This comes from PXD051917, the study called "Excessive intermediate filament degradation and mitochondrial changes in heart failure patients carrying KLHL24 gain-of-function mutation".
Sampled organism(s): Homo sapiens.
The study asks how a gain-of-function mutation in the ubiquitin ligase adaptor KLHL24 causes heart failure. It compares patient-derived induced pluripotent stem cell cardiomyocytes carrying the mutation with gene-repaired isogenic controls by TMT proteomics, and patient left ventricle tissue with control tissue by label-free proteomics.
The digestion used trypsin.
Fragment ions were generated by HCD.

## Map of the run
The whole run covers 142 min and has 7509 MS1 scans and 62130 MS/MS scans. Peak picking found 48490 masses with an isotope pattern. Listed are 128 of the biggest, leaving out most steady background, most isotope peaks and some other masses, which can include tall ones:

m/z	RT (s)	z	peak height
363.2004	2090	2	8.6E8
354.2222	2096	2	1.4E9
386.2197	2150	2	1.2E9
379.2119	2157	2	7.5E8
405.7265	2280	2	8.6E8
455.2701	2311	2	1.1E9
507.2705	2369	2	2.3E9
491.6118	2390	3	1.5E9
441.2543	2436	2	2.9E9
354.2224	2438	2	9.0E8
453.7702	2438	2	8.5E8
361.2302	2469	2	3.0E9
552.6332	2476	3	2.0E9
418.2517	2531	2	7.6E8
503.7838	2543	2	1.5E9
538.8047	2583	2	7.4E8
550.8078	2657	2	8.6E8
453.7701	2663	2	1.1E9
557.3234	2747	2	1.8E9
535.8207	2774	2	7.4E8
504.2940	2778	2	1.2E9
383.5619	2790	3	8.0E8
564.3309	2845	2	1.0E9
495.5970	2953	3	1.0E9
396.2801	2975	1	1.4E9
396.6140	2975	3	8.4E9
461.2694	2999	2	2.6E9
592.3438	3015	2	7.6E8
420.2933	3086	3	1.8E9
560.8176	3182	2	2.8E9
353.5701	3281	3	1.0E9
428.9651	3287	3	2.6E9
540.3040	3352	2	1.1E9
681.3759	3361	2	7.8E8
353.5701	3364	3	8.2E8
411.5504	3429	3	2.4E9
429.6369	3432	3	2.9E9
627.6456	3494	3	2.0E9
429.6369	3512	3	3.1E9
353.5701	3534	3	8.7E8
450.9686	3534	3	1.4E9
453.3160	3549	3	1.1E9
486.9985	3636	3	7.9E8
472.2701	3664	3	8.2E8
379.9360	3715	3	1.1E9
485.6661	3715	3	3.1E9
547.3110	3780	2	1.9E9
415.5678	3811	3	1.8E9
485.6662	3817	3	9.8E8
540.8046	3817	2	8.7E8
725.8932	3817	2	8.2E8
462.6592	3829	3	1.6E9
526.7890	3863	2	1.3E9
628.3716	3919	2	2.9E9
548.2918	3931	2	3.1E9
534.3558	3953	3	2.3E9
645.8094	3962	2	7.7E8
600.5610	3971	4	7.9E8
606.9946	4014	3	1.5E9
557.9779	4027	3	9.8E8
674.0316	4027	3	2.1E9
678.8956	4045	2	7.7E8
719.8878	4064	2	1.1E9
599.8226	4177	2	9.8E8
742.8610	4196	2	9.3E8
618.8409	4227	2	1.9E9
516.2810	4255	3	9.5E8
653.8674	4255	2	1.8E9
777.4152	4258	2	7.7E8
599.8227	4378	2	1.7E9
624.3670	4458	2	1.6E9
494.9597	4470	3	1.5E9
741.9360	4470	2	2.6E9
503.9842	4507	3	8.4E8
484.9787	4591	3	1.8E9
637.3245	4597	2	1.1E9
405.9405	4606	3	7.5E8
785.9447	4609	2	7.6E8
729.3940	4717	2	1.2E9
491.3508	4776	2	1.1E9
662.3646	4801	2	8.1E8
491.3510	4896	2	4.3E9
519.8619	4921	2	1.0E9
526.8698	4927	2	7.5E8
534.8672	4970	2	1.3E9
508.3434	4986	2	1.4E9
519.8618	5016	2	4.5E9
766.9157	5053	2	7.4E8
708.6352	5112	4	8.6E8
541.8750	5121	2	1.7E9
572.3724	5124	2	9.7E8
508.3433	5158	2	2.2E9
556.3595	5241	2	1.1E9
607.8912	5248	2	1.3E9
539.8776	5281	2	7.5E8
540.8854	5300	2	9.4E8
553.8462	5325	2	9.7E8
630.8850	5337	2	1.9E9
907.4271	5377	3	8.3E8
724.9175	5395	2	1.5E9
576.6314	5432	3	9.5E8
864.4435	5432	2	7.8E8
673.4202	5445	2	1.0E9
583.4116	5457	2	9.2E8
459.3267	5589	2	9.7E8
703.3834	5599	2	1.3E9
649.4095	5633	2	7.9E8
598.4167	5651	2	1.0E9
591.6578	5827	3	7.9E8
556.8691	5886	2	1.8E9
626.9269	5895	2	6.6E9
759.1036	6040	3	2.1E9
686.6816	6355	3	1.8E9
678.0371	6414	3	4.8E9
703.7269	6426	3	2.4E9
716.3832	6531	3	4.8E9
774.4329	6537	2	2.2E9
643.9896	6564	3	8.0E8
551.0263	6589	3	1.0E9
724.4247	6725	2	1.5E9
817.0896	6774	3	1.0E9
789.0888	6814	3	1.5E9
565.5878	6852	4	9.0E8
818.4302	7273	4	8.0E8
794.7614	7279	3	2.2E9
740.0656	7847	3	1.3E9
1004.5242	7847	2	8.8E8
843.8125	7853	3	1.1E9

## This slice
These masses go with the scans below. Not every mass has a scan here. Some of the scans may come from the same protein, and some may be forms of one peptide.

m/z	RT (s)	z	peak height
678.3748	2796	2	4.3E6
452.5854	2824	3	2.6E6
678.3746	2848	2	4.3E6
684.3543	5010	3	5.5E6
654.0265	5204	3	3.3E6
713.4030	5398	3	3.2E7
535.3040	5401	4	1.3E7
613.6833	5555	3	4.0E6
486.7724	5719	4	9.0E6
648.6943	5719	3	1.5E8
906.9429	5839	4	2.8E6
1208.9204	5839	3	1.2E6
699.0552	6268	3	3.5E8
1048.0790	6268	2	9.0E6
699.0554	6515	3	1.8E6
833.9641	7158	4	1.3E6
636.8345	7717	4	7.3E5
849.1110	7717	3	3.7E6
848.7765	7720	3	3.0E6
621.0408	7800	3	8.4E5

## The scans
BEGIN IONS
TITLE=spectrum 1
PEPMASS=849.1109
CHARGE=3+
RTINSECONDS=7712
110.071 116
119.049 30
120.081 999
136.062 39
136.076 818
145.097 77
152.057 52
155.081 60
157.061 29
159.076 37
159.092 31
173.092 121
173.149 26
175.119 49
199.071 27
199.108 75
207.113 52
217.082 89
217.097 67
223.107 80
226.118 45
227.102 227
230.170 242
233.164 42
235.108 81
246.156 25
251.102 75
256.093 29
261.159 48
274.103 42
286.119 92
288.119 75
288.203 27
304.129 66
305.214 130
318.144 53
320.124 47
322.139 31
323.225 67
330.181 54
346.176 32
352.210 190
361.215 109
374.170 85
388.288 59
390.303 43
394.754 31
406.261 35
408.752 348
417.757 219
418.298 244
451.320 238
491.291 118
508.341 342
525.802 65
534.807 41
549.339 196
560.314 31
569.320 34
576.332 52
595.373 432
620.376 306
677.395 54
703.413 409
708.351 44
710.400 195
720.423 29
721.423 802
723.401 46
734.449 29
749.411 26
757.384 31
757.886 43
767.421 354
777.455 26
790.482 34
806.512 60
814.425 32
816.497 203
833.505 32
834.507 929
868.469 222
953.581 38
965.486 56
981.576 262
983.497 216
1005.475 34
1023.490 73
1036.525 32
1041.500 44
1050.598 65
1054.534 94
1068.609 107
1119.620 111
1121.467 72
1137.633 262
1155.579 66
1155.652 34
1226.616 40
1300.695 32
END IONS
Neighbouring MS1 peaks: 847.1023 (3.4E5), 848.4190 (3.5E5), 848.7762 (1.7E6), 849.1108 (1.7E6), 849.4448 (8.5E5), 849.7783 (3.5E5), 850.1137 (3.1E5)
Best hit: (tmtpro)-LMATLFSSYATADTGDSGK(tmtpro) as its M+1 isotope (high, 99%)
Source protein: Myosin-6 (MYH6, P13533)
Fragment assignments:
451.320 y1
508.341 y2
595.373 y3
710.400 y4
767.421 y5
868.469 y6
983.497 y7
1054.534 y8
1155.579 y9
1226.616 y10
418.298 b1
549.339 b2
620.376 b3
721.423 b4
834.507 b5
981.576 b6
1068.609 b7
749.411 y5-H2O
965.486 y7-H2O
1036.525 y8-H2O
703.413 b4-H2O
816.497 b5-H2O
1050.598 b7-H2O
1137.633 b8-H2O
1300.695 b9-H2O
390.303 a1
806.512 a5
953.581 a6
145.097 int AT-CO
155.081 int AT-H2O
159.076 int TG
173.092 int AT
199.071 int DT-H2O
207.113 int FS-CO
217.082 int DT
217.097 int FS-H2O
223.107 int SY-CO
233.164 int LF-CO
235.108 int FS
251.102 int SY
256.093 int DTG-H2O
261.159 int LF
274.103 int DTG
288.119 int TAD
304.129 int FSS-H2O
322.139 int FSS
120.081 immonium F
136.076 immonium Y
305.214 intact tag

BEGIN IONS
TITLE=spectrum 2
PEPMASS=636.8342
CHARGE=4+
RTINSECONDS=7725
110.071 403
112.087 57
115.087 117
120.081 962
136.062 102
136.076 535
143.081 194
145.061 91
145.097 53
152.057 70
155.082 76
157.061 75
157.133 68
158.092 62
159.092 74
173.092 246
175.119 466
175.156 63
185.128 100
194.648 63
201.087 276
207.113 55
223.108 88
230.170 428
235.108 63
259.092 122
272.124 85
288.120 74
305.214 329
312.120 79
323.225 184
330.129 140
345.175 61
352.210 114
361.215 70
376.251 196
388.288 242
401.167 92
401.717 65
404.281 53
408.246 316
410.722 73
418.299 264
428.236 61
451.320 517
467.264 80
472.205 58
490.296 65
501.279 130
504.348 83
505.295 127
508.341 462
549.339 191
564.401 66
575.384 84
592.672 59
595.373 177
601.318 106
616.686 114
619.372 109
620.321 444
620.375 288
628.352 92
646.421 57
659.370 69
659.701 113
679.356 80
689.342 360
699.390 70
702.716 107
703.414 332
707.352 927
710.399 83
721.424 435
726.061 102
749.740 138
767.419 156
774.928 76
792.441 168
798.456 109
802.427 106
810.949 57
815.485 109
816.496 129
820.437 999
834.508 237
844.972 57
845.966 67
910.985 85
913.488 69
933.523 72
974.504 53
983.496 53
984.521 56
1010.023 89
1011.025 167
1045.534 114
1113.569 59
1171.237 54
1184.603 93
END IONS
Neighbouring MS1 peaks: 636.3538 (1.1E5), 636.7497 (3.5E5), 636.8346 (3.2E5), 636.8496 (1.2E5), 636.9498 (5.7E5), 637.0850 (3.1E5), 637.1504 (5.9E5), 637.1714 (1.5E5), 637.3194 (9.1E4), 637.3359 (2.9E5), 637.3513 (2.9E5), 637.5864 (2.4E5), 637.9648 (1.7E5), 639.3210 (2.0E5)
Best hit: (tmtpro)-LMATLFSSYATADTGDSGK(tmtpro) (high, 99%)
Source protein: Myosin-6 (MYH6, P13533)
Fragment assignments:
451.320 y1
508.341 y2
595.373 y3
710.399 y4
767.419 y5
983.496 y7
418.299 b1
549.339 b2
620.375 b3
721.424 b4
834.508 b5
703.414 b4-H2O
816.496 b5-H2O
288.120 int TAD
120.081 immonium F
136.076 immonium Y
305.214 intact tag

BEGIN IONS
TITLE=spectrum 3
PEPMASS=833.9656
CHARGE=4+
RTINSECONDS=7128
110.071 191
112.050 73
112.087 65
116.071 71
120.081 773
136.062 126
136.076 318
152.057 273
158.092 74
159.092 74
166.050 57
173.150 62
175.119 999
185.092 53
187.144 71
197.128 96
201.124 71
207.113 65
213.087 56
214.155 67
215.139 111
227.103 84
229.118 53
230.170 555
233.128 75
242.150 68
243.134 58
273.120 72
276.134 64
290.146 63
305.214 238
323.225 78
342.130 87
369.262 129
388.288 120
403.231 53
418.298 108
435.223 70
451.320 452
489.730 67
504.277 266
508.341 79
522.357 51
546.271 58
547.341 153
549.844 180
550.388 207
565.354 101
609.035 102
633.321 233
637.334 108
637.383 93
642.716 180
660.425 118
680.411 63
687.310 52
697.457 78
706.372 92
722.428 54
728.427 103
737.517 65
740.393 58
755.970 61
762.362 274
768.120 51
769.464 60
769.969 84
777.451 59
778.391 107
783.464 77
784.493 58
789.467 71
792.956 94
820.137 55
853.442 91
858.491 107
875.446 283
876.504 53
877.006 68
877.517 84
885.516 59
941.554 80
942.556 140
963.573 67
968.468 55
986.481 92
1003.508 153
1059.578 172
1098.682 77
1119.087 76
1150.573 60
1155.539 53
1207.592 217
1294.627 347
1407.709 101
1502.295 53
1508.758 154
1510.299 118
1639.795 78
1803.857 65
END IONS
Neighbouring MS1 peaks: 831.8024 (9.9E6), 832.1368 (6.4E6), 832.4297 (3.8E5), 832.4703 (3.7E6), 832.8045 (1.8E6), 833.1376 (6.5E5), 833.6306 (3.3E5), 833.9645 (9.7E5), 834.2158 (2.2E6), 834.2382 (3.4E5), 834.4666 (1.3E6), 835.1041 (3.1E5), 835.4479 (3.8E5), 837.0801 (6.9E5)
Best hit: (tmtpro)-K(tmtpro)VFDK(tmtpro)YMTISGFQIEETIDR (high, 99%)
Source protein: Annexin A5 (ANXA5, P08758)
Fragment assignments:
175.119 y1
290.146 y2
403.231 y3
504.277 y4
633.321 y5
762.362 y6
875.446 y7
1003.508 y8
1150.573 y9
1207.592 y10
1294.627 y11
1407.709 y12
1508.758 y13
1639.795 y14
737.517 b1
369.262 b1++
1098.682 b4
549.844 b4++
565.354 b6+++
609.035 b7+++
963.573 b8++
642.716 b8+++
680.411 b9+++
728.427 b11+++
777.451 b12+++
820.137 b13+++
158.092 y1-NH3
273.120 y2-NH3
986.481 y8-NH3
187.144 int TI-CO
197.128 int TI-H2O
201.124 int IS
214.155 int QI-CO
215.139 int TI
229.118 int ID
242.150 int QI
243.134 int IE
276.134 int FQ
112.087 immonium R-NH3
120.081 immonium F
136.076 immonium Y
305.214 intact tag

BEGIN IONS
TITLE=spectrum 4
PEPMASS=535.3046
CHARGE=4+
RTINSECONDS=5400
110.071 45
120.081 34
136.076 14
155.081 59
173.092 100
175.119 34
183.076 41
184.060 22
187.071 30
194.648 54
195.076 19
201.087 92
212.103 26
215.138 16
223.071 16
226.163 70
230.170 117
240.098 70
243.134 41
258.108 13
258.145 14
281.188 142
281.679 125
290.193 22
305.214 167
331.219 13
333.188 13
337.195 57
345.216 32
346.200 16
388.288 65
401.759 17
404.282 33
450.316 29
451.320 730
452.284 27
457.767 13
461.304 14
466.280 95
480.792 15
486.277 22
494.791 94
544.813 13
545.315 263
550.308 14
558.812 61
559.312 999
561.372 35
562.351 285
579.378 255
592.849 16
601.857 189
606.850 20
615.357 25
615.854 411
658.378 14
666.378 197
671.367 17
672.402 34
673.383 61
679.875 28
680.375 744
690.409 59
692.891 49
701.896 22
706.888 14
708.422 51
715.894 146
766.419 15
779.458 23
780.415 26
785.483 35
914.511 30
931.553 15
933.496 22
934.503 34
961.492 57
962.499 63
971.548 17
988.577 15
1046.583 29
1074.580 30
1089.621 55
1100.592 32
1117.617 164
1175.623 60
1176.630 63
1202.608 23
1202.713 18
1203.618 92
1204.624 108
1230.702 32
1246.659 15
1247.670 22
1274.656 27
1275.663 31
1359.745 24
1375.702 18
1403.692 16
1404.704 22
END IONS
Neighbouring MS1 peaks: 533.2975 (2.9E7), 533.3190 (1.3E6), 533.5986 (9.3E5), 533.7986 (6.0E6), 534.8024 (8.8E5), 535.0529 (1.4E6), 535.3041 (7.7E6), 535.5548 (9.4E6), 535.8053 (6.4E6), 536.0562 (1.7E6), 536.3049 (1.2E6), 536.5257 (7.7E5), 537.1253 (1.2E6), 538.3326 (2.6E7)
Best hit: (tmtpro)-VRELEGELEAEQK(tmtpro) (high, 99%)
Source protein: Myosin-6 (MYH6, P13533)
Fragment assignments:
451.320 y1
226.163 y1++
579.378 y2
290.193 y2++
708.422 y3
779.458 y4
404.282 b1
345.216 b3++
401.759 b4++
931.553 b5
466.280 b5++
988.577 b6
494.791 b6++
1117.617 b7
559.312 b7++
1230.702 b8
615.854 b8++
1359.745 b9
680.375 b9++
715.894 b10++
780.415 b11++
561.372 y2-H2O
562.351 y2-NH3
281.679 y2-NH3++
690.409 y3-H2O
346.200 y3-NH3++
672.402 b3-NH3
785.483 b4-NH3
457.767 b5-NH3++
971.548 b6-NH3
486.277 b6-NH3++
1100.592 b7-NH3
550.308 b7-H2O++
606.850 b8-H2O++
671.367 b9-H2O++
706.888 b10-H2O++
1089.621 a7
1202.713 a8
173.092 int EA-CO
183.076 int EA-H2O
187.071 int EG
201.087 int EA
215.138 int EL-CO
240.098 int EQ-H2O
243.134 int EL
258.108 int EQ
305.214 intact tag

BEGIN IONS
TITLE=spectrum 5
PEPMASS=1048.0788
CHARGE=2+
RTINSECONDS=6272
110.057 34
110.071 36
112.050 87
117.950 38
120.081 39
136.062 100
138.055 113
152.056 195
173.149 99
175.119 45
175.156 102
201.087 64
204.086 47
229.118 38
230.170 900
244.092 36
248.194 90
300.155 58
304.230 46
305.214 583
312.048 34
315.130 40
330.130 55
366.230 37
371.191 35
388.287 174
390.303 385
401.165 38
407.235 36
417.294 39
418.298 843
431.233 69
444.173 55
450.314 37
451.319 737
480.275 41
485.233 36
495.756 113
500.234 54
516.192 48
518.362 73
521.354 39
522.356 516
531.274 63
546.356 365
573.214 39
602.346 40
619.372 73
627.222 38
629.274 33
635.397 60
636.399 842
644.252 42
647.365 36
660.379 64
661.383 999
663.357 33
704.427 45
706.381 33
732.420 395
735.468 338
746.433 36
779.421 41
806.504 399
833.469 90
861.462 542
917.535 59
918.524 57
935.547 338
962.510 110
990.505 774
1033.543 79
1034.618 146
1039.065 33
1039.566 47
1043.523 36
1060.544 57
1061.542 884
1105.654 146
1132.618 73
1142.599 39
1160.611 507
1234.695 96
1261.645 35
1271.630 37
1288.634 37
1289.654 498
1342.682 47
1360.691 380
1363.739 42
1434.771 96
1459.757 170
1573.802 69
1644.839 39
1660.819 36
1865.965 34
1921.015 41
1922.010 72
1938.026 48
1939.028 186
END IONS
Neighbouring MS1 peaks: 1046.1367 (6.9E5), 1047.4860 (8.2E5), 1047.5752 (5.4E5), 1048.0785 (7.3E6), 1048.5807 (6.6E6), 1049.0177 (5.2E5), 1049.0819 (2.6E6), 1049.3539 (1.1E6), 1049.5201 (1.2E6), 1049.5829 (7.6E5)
Best hit: (tmtpro)-LQDAEEAVEAVNAK(tmtpro) (high, 99%)
Source protein: Myosin-6 (MYH6, P13533)
Fragment assignments:
451.319 y1
522.356 y2
636.399 y3
735.468 y4
806.504 y5
935.547 y6
1034.618 y7
1105.654 y8
1234.695 y9
1363.739 y10
1434.771 y11
418.298 b1
546.356 b2
661.383 b3
732.420 b4
861.462 b5
990.505 b6
1061.542 b7
1160.611 b8
1289.654 b9
1360.691 b10
1459.757 b11
1573.802 b12
1644.839 b13
619.372 y3-NH3
917.535 y6-H2O
918.524 y6-NH3
1660.819 y13-NH3
1043.523 b7-H2O
1142.599 b8-H2O
1342.682 b10-H2O
390.303 a1
518.362 a2
704.427 a4
833.469 a5
962.510 a6
1033.543 a7
1132.618 a8
1039.065 prec-H2O++
1039.566 prec-NH3++
201.087 int AE
229.118 int VE
244.092 int QD
300.155 int EAV
315.130 int QDA
330.130 int AEE
371.191 int AVEA
401.165 int AEEA
444.173 int QDAE
305.214 intact tag

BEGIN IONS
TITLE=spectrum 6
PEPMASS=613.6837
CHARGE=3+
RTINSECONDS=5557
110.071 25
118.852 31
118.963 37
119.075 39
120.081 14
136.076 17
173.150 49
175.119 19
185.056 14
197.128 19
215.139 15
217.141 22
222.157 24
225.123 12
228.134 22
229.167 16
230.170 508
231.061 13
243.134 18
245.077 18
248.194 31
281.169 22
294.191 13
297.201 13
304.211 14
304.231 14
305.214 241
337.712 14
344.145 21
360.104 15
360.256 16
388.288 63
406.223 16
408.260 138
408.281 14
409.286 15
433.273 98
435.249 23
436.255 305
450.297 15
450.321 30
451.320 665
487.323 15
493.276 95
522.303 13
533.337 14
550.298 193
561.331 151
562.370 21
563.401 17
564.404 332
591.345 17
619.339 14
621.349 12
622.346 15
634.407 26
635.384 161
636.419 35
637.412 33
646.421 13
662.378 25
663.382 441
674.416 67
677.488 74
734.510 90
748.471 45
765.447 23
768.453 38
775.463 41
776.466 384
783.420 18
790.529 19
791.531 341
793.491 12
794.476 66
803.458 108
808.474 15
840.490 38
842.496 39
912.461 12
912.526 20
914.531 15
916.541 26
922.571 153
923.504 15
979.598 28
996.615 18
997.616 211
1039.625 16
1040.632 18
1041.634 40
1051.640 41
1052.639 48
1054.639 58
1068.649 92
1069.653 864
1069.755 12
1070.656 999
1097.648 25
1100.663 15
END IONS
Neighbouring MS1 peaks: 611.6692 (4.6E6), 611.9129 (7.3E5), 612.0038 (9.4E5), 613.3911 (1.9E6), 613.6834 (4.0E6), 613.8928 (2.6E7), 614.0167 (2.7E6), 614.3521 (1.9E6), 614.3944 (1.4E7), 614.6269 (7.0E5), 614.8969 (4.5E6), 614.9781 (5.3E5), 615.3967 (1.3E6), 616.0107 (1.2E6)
Best hit: (tmtpro)-QQLELDDELK(tmtpro) (high, 99%)
Source protein: Beclin-1 (BECN1, Q14457)
Fragment assignments:
451.320 y1
564.404 y2
808.474 y4
923.504 y5
433.273 b1
561.331 b2
674.416 b3
803.458 b4
916.541 b5
533.337 a2
646.421 a3
775.463 a4
305.214 intact tag

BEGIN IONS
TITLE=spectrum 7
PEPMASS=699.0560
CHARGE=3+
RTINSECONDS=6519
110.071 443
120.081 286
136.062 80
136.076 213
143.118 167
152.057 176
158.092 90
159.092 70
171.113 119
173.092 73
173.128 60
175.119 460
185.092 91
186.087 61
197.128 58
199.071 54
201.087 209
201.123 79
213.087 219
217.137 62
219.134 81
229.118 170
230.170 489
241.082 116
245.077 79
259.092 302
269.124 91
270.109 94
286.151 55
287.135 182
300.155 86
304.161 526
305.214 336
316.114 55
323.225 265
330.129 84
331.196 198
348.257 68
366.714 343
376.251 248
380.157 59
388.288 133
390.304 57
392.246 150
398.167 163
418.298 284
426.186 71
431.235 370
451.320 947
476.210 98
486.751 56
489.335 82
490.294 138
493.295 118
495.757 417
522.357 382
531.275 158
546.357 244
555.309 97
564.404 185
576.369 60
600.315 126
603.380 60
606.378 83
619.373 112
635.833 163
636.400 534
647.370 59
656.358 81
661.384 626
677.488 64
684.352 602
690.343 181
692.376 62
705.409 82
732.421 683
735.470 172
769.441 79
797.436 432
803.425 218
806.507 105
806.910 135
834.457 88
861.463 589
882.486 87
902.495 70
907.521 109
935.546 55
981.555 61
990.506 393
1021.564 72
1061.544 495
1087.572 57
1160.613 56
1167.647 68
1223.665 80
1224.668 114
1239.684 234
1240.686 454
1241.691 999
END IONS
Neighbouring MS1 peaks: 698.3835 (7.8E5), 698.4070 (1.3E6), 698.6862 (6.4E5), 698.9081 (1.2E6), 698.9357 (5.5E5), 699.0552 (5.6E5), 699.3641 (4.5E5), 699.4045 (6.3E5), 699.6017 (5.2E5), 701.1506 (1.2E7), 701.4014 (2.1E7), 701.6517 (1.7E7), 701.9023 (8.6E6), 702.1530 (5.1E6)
The same neutral mass as scan 5, in a different charge state, but 4 min later. Shared peaks include that scan's b7, b8, y1, y2, y3, y4, y5 and y6.
Best hit: (tmtpro)-LQDAEEAVEAVNAK(tmtpro) (high, 99%)
Source protein: Myosin-6 (MYH6, P13533)
Fragment assignments:
451.320 y1
522.357 y2
636.400 y3
735.470 y4
806.507 y5
935.546 y6
418.298 b1
546.357 b2
661.384 b3
732.421 b4
861.463 b5
990.506 b6
1061.544 b7
1160.613 b8
619.373 y3-NH3
390.304 a1
300.155 int EAV
316.114 int DAE
330.129 int AEE
305.214 intact tag

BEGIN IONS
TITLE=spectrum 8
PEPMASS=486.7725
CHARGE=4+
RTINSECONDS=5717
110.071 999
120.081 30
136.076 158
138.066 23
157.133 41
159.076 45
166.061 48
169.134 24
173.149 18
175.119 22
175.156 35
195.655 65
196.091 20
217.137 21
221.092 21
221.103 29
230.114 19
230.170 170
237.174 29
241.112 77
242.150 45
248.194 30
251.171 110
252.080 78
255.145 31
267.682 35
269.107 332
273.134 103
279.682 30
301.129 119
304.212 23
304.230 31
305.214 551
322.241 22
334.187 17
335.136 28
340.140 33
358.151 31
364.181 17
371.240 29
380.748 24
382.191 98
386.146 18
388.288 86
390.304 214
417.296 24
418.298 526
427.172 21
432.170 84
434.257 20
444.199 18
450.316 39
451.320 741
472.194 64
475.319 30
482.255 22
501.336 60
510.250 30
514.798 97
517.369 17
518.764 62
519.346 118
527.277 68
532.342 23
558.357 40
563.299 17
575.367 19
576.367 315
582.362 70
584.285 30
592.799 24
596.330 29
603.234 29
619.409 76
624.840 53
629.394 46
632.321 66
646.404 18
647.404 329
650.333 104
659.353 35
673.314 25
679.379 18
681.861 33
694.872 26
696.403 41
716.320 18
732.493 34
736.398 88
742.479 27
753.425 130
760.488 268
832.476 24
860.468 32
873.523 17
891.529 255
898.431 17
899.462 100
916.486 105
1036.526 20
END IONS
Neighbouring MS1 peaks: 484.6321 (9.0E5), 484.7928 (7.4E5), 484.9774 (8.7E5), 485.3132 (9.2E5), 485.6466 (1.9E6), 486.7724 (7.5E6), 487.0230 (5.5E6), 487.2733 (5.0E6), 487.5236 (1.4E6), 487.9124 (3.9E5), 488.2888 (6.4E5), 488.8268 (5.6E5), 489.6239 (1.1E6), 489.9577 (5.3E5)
Best hit: (tmtpro)-LTGAIMHYGNMK(tmtpro) (high, 99%)
Source protein: Myosin-6 (MYH6, P13533)
Fragment assignments:
451.320 y1
582.362 y2
696.403 y3
753.425 y4
916.486 y5
527.277 y6++
592.799 y7++
418.298 b1
519.346 b2
576.367 b3
647.404 b4
760.488 b5
891.529 b6
514.798 b7++
596.330 b8++
624.840 b9++
681.861 b10++
679.379 y3-NH3
736.398 y4-NH3
899.462 y5-NH3
1036.526 y6-NH3
518.764 y6-NH3++
584.285 y7-NH3++
501.336 b2-H2O
558.357 b3-H2O
629.394 b4-H2O
742.479 b5-H2O
873.523 b6-H2O
390.304 a1
619.409 a4
732.493 a5
159.076 int TG
221.092 int YG
230.114 int TGA
241.112 int MH-CO
242.150 int GAI
269.107 int MH
273.134 int HY-CO
301.129 int HY
335.136 int YGN
358.151 int HYG
382.191 int IMH
432.170 int MHY
472.194 int HYGN
110.071 immonium H
136.076 immonium Y
305.214 intact tag

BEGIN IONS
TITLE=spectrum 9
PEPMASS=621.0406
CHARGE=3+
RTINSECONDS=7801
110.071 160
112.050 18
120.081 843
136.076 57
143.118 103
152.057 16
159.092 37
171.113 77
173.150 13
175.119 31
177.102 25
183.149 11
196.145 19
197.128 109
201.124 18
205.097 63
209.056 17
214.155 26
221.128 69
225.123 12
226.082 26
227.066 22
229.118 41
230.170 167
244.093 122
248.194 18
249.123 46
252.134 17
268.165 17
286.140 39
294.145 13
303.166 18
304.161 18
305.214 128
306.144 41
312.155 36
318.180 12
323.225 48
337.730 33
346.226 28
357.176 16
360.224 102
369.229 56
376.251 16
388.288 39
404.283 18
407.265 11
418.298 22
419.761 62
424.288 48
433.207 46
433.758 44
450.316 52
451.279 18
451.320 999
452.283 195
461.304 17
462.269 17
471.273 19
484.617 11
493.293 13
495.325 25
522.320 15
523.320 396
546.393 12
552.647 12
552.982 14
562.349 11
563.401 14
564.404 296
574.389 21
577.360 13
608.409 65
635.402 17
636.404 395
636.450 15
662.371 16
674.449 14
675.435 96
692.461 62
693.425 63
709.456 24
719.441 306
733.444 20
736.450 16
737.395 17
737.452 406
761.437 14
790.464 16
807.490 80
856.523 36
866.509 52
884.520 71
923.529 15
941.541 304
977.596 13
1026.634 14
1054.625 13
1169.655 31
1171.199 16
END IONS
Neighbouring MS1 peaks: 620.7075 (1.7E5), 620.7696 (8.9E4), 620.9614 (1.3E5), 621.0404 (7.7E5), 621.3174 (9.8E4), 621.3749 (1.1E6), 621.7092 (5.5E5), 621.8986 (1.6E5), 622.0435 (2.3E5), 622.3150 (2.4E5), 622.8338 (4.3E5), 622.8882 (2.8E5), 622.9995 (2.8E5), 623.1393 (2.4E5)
Best hit: (tmtpro)-FALTFGLDQIK(tmtpro) (low, 50%); (tmtpro)-FALTFGLDQLK(tmtpro) (low, 50%)
Source protein: Cohesin subunit SA-1 (STAG1, Q8WVM7) (or a close relative)
Fragment assignments for the leading candidate:
451.320 y1
564.404 y2
692.461 y3
807.490 y4
977.596 y6
452.283 b1
523.320 b2
636.404 b3
737.452 b4
884.520 b5
941.541 b6
1054.625 b7
1169.655 b8
546.393 y2-H2O
674.449 y3-H2O
675.435 y3-NH3
790.464 y4-NH3
719.441 b4-H2O
866.509 b5-H2O
923.529 b6-H2O
424.288 a1
495.325 a2
608.409 a3
709.456 a4
856.523 a5
1026.634 a7
143.118 int GL-CO
171.113 int GL
177.102 int FG-CO
201.124 int LD-CO
205.097 int FG
221.128 int TF-CO
229.118 int LD
244.093 int DQ
249.123 int TF
286.140 int GLD
306.144 int TFG
318.180 int FGL
357.176 int LDQ
433.207 int FGLD
120.081 immonium F
305.214 intact tag

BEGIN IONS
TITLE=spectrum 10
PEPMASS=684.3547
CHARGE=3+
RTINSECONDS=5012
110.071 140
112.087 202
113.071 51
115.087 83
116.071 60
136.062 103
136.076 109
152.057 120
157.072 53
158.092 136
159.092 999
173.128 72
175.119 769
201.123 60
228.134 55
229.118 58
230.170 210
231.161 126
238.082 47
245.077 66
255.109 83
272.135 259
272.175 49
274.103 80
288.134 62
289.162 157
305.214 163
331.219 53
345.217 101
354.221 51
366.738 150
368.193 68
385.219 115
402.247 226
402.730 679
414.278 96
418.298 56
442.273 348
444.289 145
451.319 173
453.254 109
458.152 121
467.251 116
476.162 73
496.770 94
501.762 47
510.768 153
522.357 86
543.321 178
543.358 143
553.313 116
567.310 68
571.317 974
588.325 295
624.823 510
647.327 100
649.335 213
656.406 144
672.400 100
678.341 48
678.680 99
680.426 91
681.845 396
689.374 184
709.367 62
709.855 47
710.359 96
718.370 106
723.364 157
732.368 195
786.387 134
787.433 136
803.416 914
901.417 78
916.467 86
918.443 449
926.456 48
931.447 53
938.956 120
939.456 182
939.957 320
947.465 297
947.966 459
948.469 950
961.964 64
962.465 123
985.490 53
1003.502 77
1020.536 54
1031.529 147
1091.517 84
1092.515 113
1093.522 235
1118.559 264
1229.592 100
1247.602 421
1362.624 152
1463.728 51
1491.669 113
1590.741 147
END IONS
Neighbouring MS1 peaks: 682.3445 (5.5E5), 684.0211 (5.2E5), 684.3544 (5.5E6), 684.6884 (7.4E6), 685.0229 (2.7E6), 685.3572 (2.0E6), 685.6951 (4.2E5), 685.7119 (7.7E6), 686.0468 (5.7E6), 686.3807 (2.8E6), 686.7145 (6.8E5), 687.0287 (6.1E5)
Best hit: (tmtpro)-RVEDESLDNTWLNR (high, 99%)
Source protein: Cohesin subunit SA-1 (STAG1, Q8WVM7)
Fragment assignments:
175.119 y1
289.162 y2
402.247 y3
588.325 y4
689.374 y5
803.416 y6
918.443 y7
1031.529 y8
1118.559 y9
1247.602 y10
1362.624 y11
1491.669 y12
1590.741 y13
231.161 b1++
345.217 b3++
402.730 b4++
467.251 b5++
1020.536 b6
510.768 b6++
567.310 b7++
624.823 b8++
681.845 b9++
1463.728 b10
732.368 b10++
158.092 y1-NH3
272.135 y2-NH3
385.219 y3-NH3
786.387 y6-NH3
901.417 y7-NH3
1229.592 y10-H2O
543.358 b2-NH3
672.400 b3-NH3
787.433 b4-NH3
916.467 b5-NH3
1003.502 b6-NH3
501.762 b6-H2O++
723.364 b10-H2O++
678.680 prec-NH3+++
173.128 int SL-CO
201.123 int SL
228.134 int LN
229.118 int VE
245.077 int ED
288.134 int TW
112.087 immonium R-NH3
159.092 immonium W
305.214 intact tag

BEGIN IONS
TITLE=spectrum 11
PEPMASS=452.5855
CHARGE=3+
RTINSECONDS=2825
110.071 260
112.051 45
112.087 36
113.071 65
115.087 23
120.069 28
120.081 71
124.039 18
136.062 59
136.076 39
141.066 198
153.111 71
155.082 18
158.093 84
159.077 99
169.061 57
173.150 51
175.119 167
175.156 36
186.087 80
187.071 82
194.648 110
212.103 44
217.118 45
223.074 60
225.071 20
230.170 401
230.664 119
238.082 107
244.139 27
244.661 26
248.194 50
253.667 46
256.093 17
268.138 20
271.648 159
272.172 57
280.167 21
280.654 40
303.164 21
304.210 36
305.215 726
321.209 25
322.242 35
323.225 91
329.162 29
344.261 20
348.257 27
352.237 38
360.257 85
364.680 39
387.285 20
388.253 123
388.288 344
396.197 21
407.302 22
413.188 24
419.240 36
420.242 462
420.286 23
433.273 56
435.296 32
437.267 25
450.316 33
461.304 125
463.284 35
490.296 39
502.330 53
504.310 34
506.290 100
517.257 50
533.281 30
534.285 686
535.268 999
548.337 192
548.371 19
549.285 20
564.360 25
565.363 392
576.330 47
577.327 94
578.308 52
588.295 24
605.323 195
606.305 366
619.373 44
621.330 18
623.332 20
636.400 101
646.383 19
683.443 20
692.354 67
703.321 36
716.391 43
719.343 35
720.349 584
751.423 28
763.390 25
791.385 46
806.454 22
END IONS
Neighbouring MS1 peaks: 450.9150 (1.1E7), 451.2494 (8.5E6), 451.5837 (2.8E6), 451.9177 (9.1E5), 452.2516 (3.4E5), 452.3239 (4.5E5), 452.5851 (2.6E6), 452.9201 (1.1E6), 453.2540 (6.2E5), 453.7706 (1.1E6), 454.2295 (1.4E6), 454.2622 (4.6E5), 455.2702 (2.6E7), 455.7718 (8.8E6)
Best hit: (tmtpro)-DNAN(deam)ANK(tmtpro) (medium, 70%); (tmtpro)-DN(deam)ANANK(tmtpro) (very low, 25%)
Source protein: Myosin-6 (MYH6, P13533)
Fragment assignments for the leading candidate:
565.363 y2
636.400 y3
751.423 y4
420.242 b1
534.285 b2
605.323 b3
720.349 b4
791.385 b5
548.337 y2-NH3
619.373 y3-NH3
517.257 b2-NH3
588.295 b3-NH3
703.321 b4-NH3
506.290 a2
577.327 a3
692.354 a4
763.390 a5
305.215 intact tag

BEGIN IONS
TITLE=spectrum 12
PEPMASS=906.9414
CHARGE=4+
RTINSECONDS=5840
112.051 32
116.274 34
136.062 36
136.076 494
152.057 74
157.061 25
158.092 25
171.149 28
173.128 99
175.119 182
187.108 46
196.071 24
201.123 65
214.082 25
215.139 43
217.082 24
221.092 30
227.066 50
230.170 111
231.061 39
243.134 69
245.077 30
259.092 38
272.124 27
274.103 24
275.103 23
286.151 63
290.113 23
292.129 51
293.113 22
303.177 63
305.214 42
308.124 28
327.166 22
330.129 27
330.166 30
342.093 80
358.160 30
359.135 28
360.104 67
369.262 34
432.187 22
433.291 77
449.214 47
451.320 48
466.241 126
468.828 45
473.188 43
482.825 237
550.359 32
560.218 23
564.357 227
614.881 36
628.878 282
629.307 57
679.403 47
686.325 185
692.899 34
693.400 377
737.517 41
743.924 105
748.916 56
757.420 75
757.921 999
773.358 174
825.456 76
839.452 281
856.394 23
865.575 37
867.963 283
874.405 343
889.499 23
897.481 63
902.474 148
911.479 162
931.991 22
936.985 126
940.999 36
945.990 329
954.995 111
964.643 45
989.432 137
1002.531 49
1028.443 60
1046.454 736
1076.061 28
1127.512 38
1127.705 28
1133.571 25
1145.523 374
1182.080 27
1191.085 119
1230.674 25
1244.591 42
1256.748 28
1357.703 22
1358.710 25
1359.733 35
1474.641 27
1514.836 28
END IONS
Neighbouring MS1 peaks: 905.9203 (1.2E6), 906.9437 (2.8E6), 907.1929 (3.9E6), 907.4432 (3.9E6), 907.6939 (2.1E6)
Best hit: (tmtpro)-K(tmtpro)QVYEEEYGSSLEDDVVGDTSGYYQR (high, 99%)
Source protein: Annexin A5 (ANXA5, P08758)
Fragment assignments:
175.119 y1
303.177 y2
466.241 y3
629.307 y4
686.325 y5
773.358 y6
874.405 y7
989.432 y8
1046.454 y9
1145.523 y10
1244.591 y11
1474.641 y13
737.517 b1
369.262 b1++
865.575 b2
433.291 b2++
964.643 b3
482.825 b3++
1127.705 b4
564.357 b4++
1256.748 b5
628.878 b5++
693.400 b6++
1514.836 b7
757.921 b7++
839.452 b8++
867.963 b9++
911.479 b10++
954.995 b11++
1076.061 b13++
1133.571 b14++
1191.085 b15++
158.092 y1-NH3
286.151 y2-NH3
449.214 y3-NH3
856.394 y7-H2O
1028.443 y9-H2O
1127.512 y10-H2O
748.916 b7-H2O++
902.474 b10-H2O++
945.990 b11-H2O++
1002.531 b12-H2O++
1182.080 b15-H2O++
173.128 int SL-CO
201.123 int SL
215.139 int LE-CO
217.082 int DT
221.092 int YG
227.066 int ED-H2O
231.061 int DD
243.134 int LE
245.077 int ED
259.092 int EE
272.124 int VGD
274.103 int GDT
275.103 int YE-H2O
290.113 int YGS-H2O
292.129 int YQ
293.113 int YE
308.124 int YGS
330.129 int DDV
330.166 int SLE
342.093 int EDD-H2O
358.160 int LED
360.104 int EDD
473.188 int LEDD
136.076 immonium Y
305.214 intact tag

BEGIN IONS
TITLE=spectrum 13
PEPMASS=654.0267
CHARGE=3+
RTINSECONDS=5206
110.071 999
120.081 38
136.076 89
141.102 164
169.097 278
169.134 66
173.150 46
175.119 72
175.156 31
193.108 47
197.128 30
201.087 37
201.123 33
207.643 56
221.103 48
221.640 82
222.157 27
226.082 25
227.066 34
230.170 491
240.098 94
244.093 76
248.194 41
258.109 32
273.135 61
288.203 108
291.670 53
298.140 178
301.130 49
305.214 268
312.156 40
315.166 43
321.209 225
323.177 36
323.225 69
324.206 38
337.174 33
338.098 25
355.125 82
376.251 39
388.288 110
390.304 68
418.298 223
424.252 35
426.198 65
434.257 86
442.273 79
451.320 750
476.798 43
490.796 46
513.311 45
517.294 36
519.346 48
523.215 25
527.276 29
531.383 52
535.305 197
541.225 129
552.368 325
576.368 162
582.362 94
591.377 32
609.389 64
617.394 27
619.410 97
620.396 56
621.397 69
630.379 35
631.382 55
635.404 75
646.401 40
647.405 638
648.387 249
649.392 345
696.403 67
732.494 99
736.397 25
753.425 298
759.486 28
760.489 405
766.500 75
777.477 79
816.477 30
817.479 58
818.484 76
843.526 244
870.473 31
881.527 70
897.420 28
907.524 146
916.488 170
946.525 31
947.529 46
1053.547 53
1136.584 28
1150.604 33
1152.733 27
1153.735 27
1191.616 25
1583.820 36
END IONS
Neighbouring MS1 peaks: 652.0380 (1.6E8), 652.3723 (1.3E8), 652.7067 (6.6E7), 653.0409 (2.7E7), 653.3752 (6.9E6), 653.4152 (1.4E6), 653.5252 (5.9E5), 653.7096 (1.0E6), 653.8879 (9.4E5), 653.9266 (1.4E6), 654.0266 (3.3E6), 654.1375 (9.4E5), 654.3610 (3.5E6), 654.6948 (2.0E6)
Compared with scan 8, this peptide measures about 16.00 Da heavier. The peaks in common include scan 8's b4, b5, y1, y2, y3, y4, y5 and y6++. Shifted by that mass: scan 8's b6 to 907.524.
Best hit: (tmtpro)-LTGAIM(ox)HYGNMK(tmtpro) (high, 99%)
Source protein: Myosin-6 (MYH6, P13533)
Fragment assignments:
451.320 y1
582.362 y2
696.403 y3
753.425 y4
916.488 y5
1053.547 y6
527.276 y6++
418.298 b1
519.346 b2
576.368 b3
647.405 b4
760.489 b5
907.524 b6
736.397 y4-NH3
1136.584 y7-CH4SO
843.526 b6-CH4SO
390.304 a1
619.410 a4
732.494 a5
110.071 immonium H
136.076 immonium Y
305.214 intact tag

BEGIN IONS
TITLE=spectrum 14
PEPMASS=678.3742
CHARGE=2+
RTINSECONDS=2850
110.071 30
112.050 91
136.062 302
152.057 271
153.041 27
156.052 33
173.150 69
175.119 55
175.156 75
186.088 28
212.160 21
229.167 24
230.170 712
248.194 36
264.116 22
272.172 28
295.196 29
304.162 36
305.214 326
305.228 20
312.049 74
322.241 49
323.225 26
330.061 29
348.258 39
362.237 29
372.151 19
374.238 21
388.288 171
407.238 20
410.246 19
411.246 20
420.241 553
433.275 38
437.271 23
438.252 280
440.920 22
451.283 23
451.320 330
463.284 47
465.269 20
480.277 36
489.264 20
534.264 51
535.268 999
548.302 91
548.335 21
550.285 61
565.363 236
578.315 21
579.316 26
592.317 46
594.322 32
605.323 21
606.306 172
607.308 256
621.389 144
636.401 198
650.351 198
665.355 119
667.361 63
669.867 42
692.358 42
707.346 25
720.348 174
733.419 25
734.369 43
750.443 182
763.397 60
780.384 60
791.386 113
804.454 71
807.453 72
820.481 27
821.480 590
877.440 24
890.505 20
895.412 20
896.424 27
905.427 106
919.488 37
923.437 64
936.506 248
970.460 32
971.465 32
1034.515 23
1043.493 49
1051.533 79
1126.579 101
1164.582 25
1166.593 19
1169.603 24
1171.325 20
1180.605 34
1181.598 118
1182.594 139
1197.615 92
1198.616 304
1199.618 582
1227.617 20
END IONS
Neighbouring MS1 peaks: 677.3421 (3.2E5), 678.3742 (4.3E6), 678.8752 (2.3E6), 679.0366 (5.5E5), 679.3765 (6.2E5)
Best hit: (tmtpro)-DN(deam)ANANK(tmtpro) (high, 99%)
Source protein: Myosin-6 (MYH6, P13533)
Fragment assignments:
451.320 y1
565.363 y2
636.401 y3
750.443 y4
821.480 y5
411.246 y5++
936.506 y6
420.241 b1
535.268 b2
606.306 b3
720.348 b4
791.386 b5
905.427 b6
548.335 y2-NH3
733.419 y4-NH3
804.454 y5-NH3
919.488 y6-NH3
578.315 a3
692.358 a4
669.867 prec-NH3++
372.151 int N(deam)ANA
305.214 intact tag

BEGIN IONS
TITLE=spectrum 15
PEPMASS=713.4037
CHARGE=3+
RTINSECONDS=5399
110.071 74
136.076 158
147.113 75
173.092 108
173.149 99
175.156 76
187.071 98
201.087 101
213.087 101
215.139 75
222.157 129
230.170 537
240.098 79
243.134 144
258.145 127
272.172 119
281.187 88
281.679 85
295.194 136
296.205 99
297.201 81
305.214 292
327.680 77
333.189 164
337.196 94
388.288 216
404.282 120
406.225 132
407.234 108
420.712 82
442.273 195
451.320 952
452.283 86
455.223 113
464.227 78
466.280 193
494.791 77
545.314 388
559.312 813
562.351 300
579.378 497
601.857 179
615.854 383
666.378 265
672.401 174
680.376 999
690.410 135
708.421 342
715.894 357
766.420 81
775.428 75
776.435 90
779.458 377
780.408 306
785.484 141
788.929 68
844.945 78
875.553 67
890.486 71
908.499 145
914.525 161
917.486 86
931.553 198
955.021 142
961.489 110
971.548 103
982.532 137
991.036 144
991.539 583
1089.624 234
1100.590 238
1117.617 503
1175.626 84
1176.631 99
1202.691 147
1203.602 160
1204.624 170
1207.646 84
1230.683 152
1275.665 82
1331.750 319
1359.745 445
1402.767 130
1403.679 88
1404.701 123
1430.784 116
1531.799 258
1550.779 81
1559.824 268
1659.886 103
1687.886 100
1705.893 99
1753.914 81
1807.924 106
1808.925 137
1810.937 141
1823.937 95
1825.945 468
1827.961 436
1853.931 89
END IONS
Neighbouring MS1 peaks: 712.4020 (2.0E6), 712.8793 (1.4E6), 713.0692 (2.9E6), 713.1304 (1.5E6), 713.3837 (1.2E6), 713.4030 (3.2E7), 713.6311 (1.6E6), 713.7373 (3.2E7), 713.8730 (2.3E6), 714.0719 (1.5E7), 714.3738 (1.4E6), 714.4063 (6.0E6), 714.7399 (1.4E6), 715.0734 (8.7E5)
Same neutral mass as scan 4, in a different charge state and at about the same time. The peaks in common include that scan's b9, b9++, b10++, b11++, y1, y2, y3 and y4.
Best hit: (tmtpro)-VRELEGELEAEQK(tmtpro) (high, 99%)
Source protein: Myosin-6 (MYH6, P13533)
Fragment assignments:
451.320 y1
579.378 y2
708.421 y3
779.458 y4
908.499 y5
1207.646 y8
404.282 b1
931.553 b5
466.280 b5++
494.791 b6++
1117.617 b7
559.312 b7++
615.854 b8++
1359.745 b9
680.376 b9++
1430.784 b10
715.894 b10++
1559.824 b11
780.408 b11++
1687.886 b12
562.351 y2-NH3
281.679 y2-NH3++
690.410 y3-H2O
890.486 y5-H2O
672.401 b3-NH3
785.484 b4-NH3
914.525 b5-NH3
971.548 b6-NH3
1100.590 b7-NH3
1089.624 a7
1331.750 a9
1659.886 a12
173.092 int EA-CO
187.071 int EG
201.087 int EA
215.139 int EL-CO
243.134 int EL
305.214 intact tag

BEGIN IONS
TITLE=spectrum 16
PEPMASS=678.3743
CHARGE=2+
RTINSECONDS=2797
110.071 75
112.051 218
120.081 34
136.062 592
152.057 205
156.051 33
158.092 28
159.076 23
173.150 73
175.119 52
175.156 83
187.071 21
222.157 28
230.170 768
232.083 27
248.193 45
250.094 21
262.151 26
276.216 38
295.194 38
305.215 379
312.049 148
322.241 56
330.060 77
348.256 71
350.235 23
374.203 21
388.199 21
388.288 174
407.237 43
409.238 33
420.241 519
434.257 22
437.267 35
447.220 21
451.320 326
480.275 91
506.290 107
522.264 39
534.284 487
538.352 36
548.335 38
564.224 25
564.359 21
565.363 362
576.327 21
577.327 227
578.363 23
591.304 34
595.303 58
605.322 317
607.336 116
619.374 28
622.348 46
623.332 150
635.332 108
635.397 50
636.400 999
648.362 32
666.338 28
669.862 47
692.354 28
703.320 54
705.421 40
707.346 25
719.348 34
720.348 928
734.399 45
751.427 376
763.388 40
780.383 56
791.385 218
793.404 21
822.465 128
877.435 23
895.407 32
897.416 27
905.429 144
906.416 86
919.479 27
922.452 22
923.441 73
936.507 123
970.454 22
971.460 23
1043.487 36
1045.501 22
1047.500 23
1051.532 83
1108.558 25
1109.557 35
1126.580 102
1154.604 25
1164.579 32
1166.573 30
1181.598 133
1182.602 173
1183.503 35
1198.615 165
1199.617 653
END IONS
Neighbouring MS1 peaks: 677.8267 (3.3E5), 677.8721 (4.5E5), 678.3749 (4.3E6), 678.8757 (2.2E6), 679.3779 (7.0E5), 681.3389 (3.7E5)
Same precursor as scan 14. A modification may sit on another residue here, which would move the fragments between the two sites. Shared peaks include scan 14's b1, b4, b5, b6, y1, y2, y3 and y6.
Best hit: (tmtpro)-DNAN(deam)ANK(tmtpro) (high, 99%)
Source protein: Myosin-6 (MYH6, P13533)
Fragment assignments:
451.320 y1
565.363 y2
636.400 y3
751.427 y4
822.465 y5
936.507 y6
420.241 b1
534.284 b2
605.322 b3
720.348 b4
791.385 b5
905.429 b6
548.335 y2-NH3
619.374 y3-NH3
734.399 y4-NH3
919.479 y6-NH3
703.320 b4-NH3
506.290 a2
577.327 a3
692.354 a4
763.388 a5
877.435 a6
669.862 prec-NH3++
159.076 int AN(deam)-CO
187.071 int AN(deam)
305.215 intact tag

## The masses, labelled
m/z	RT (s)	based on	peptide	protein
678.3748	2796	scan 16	(tmtpro)-DNAN(deam)ANK(tmtpro)	MYH6
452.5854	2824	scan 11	(tmtpro)-DNAN(deam)ANK(tmtpro) (site uncertain)	MYH6
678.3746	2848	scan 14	(tmtpro)-DN(deam)ANANK(tmtpro)	MYH6
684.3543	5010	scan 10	(tmtpro)-RVEDESLDNTWLNR	STAG1
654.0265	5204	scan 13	(tmtpro)-LTGAIM(ox)HYGNMK(tmtpro)	MYH6
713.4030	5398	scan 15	(tmtpro)-VRELEGELEAEQK(tmtpro)	MYH6
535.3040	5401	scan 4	(tmtpro)-VRELEGELEAEQK(tmtpro)	MYH6
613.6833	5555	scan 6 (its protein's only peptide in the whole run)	(tmtpro)-QQLELDDELK(tmtpro)	BECN1 (rests on one peptide)
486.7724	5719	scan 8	(tmtpro)-LTGAIMHYGNMK(tmtpro)	MYH6
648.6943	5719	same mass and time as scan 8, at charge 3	(tmtpro)-LTGAIMHYGNMK(tmtpro)	MYH6
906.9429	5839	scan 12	(tmtpro)-K(tmtpro)QVYEEEYGSSLEDDVVGDTSGYYQR	ANXA5
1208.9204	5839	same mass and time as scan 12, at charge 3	(tmtpro)-K(tmtpro)QVYEEEYGSSLEDDVVGDTSGYYQR	ANXA5
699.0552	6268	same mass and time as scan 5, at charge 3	(tmtpro)-LQDAEEAVEAVNAK(tmtpro)	MYH6
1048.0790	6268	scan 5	(tmtpro)-LQDAEEAVEAVNAK(tmtpro)	MYH6
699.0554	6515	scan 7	(tmtpro)-LQDAEEAVEAVNAK(tmtpro)	MYH6
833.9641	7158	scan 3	(tmtpro)-K(tmtpro)VFDK(tmtpro)YMTISGFQIEETIDR	ANXA5
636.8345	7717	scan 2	(tmtpro)-LMATLFSSYATADTGDSGK(tmtpro)	MYH6
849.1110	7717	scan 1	(tmtpro)-LMATLFSSYATADTGDSGK(tmtpro) as its M+1 isotope	MYH6
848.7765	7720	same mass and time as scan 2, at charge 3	(tmtpro)-LMATLFSSYATADTGDSGK(tmtpro)	MYH6
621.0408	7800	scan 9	(tmtpro)-FALTFGLDQIK(tmtpro) (I or L uncertain)	STAG1 (or a close relative)

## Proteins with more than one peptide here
- Scans 1, 2, 4, 5, 7, 8, 11, 13, 14, 15 and 16: 5 peptides of Myosin-6 (MYH6, P13533). These scans cover residues 208-214, 353-364, 617-635, 1399-1412 and 1821-1833 of its 1939 residues.
- Scans 3 and 12: 2 peptides of Annexin A5 (ANXA5, P08758). These scans cover residues 126-151 and 208-227 of its 320 residues.
- Scans 9 and 10: 2 peptides of Cohesin subunit SA-1 (STAG1, Q8WVM7). These scans cover residues 959-969 and 1088-1101 of its 1258 residues. 1 of the peptides could also come from a close relative.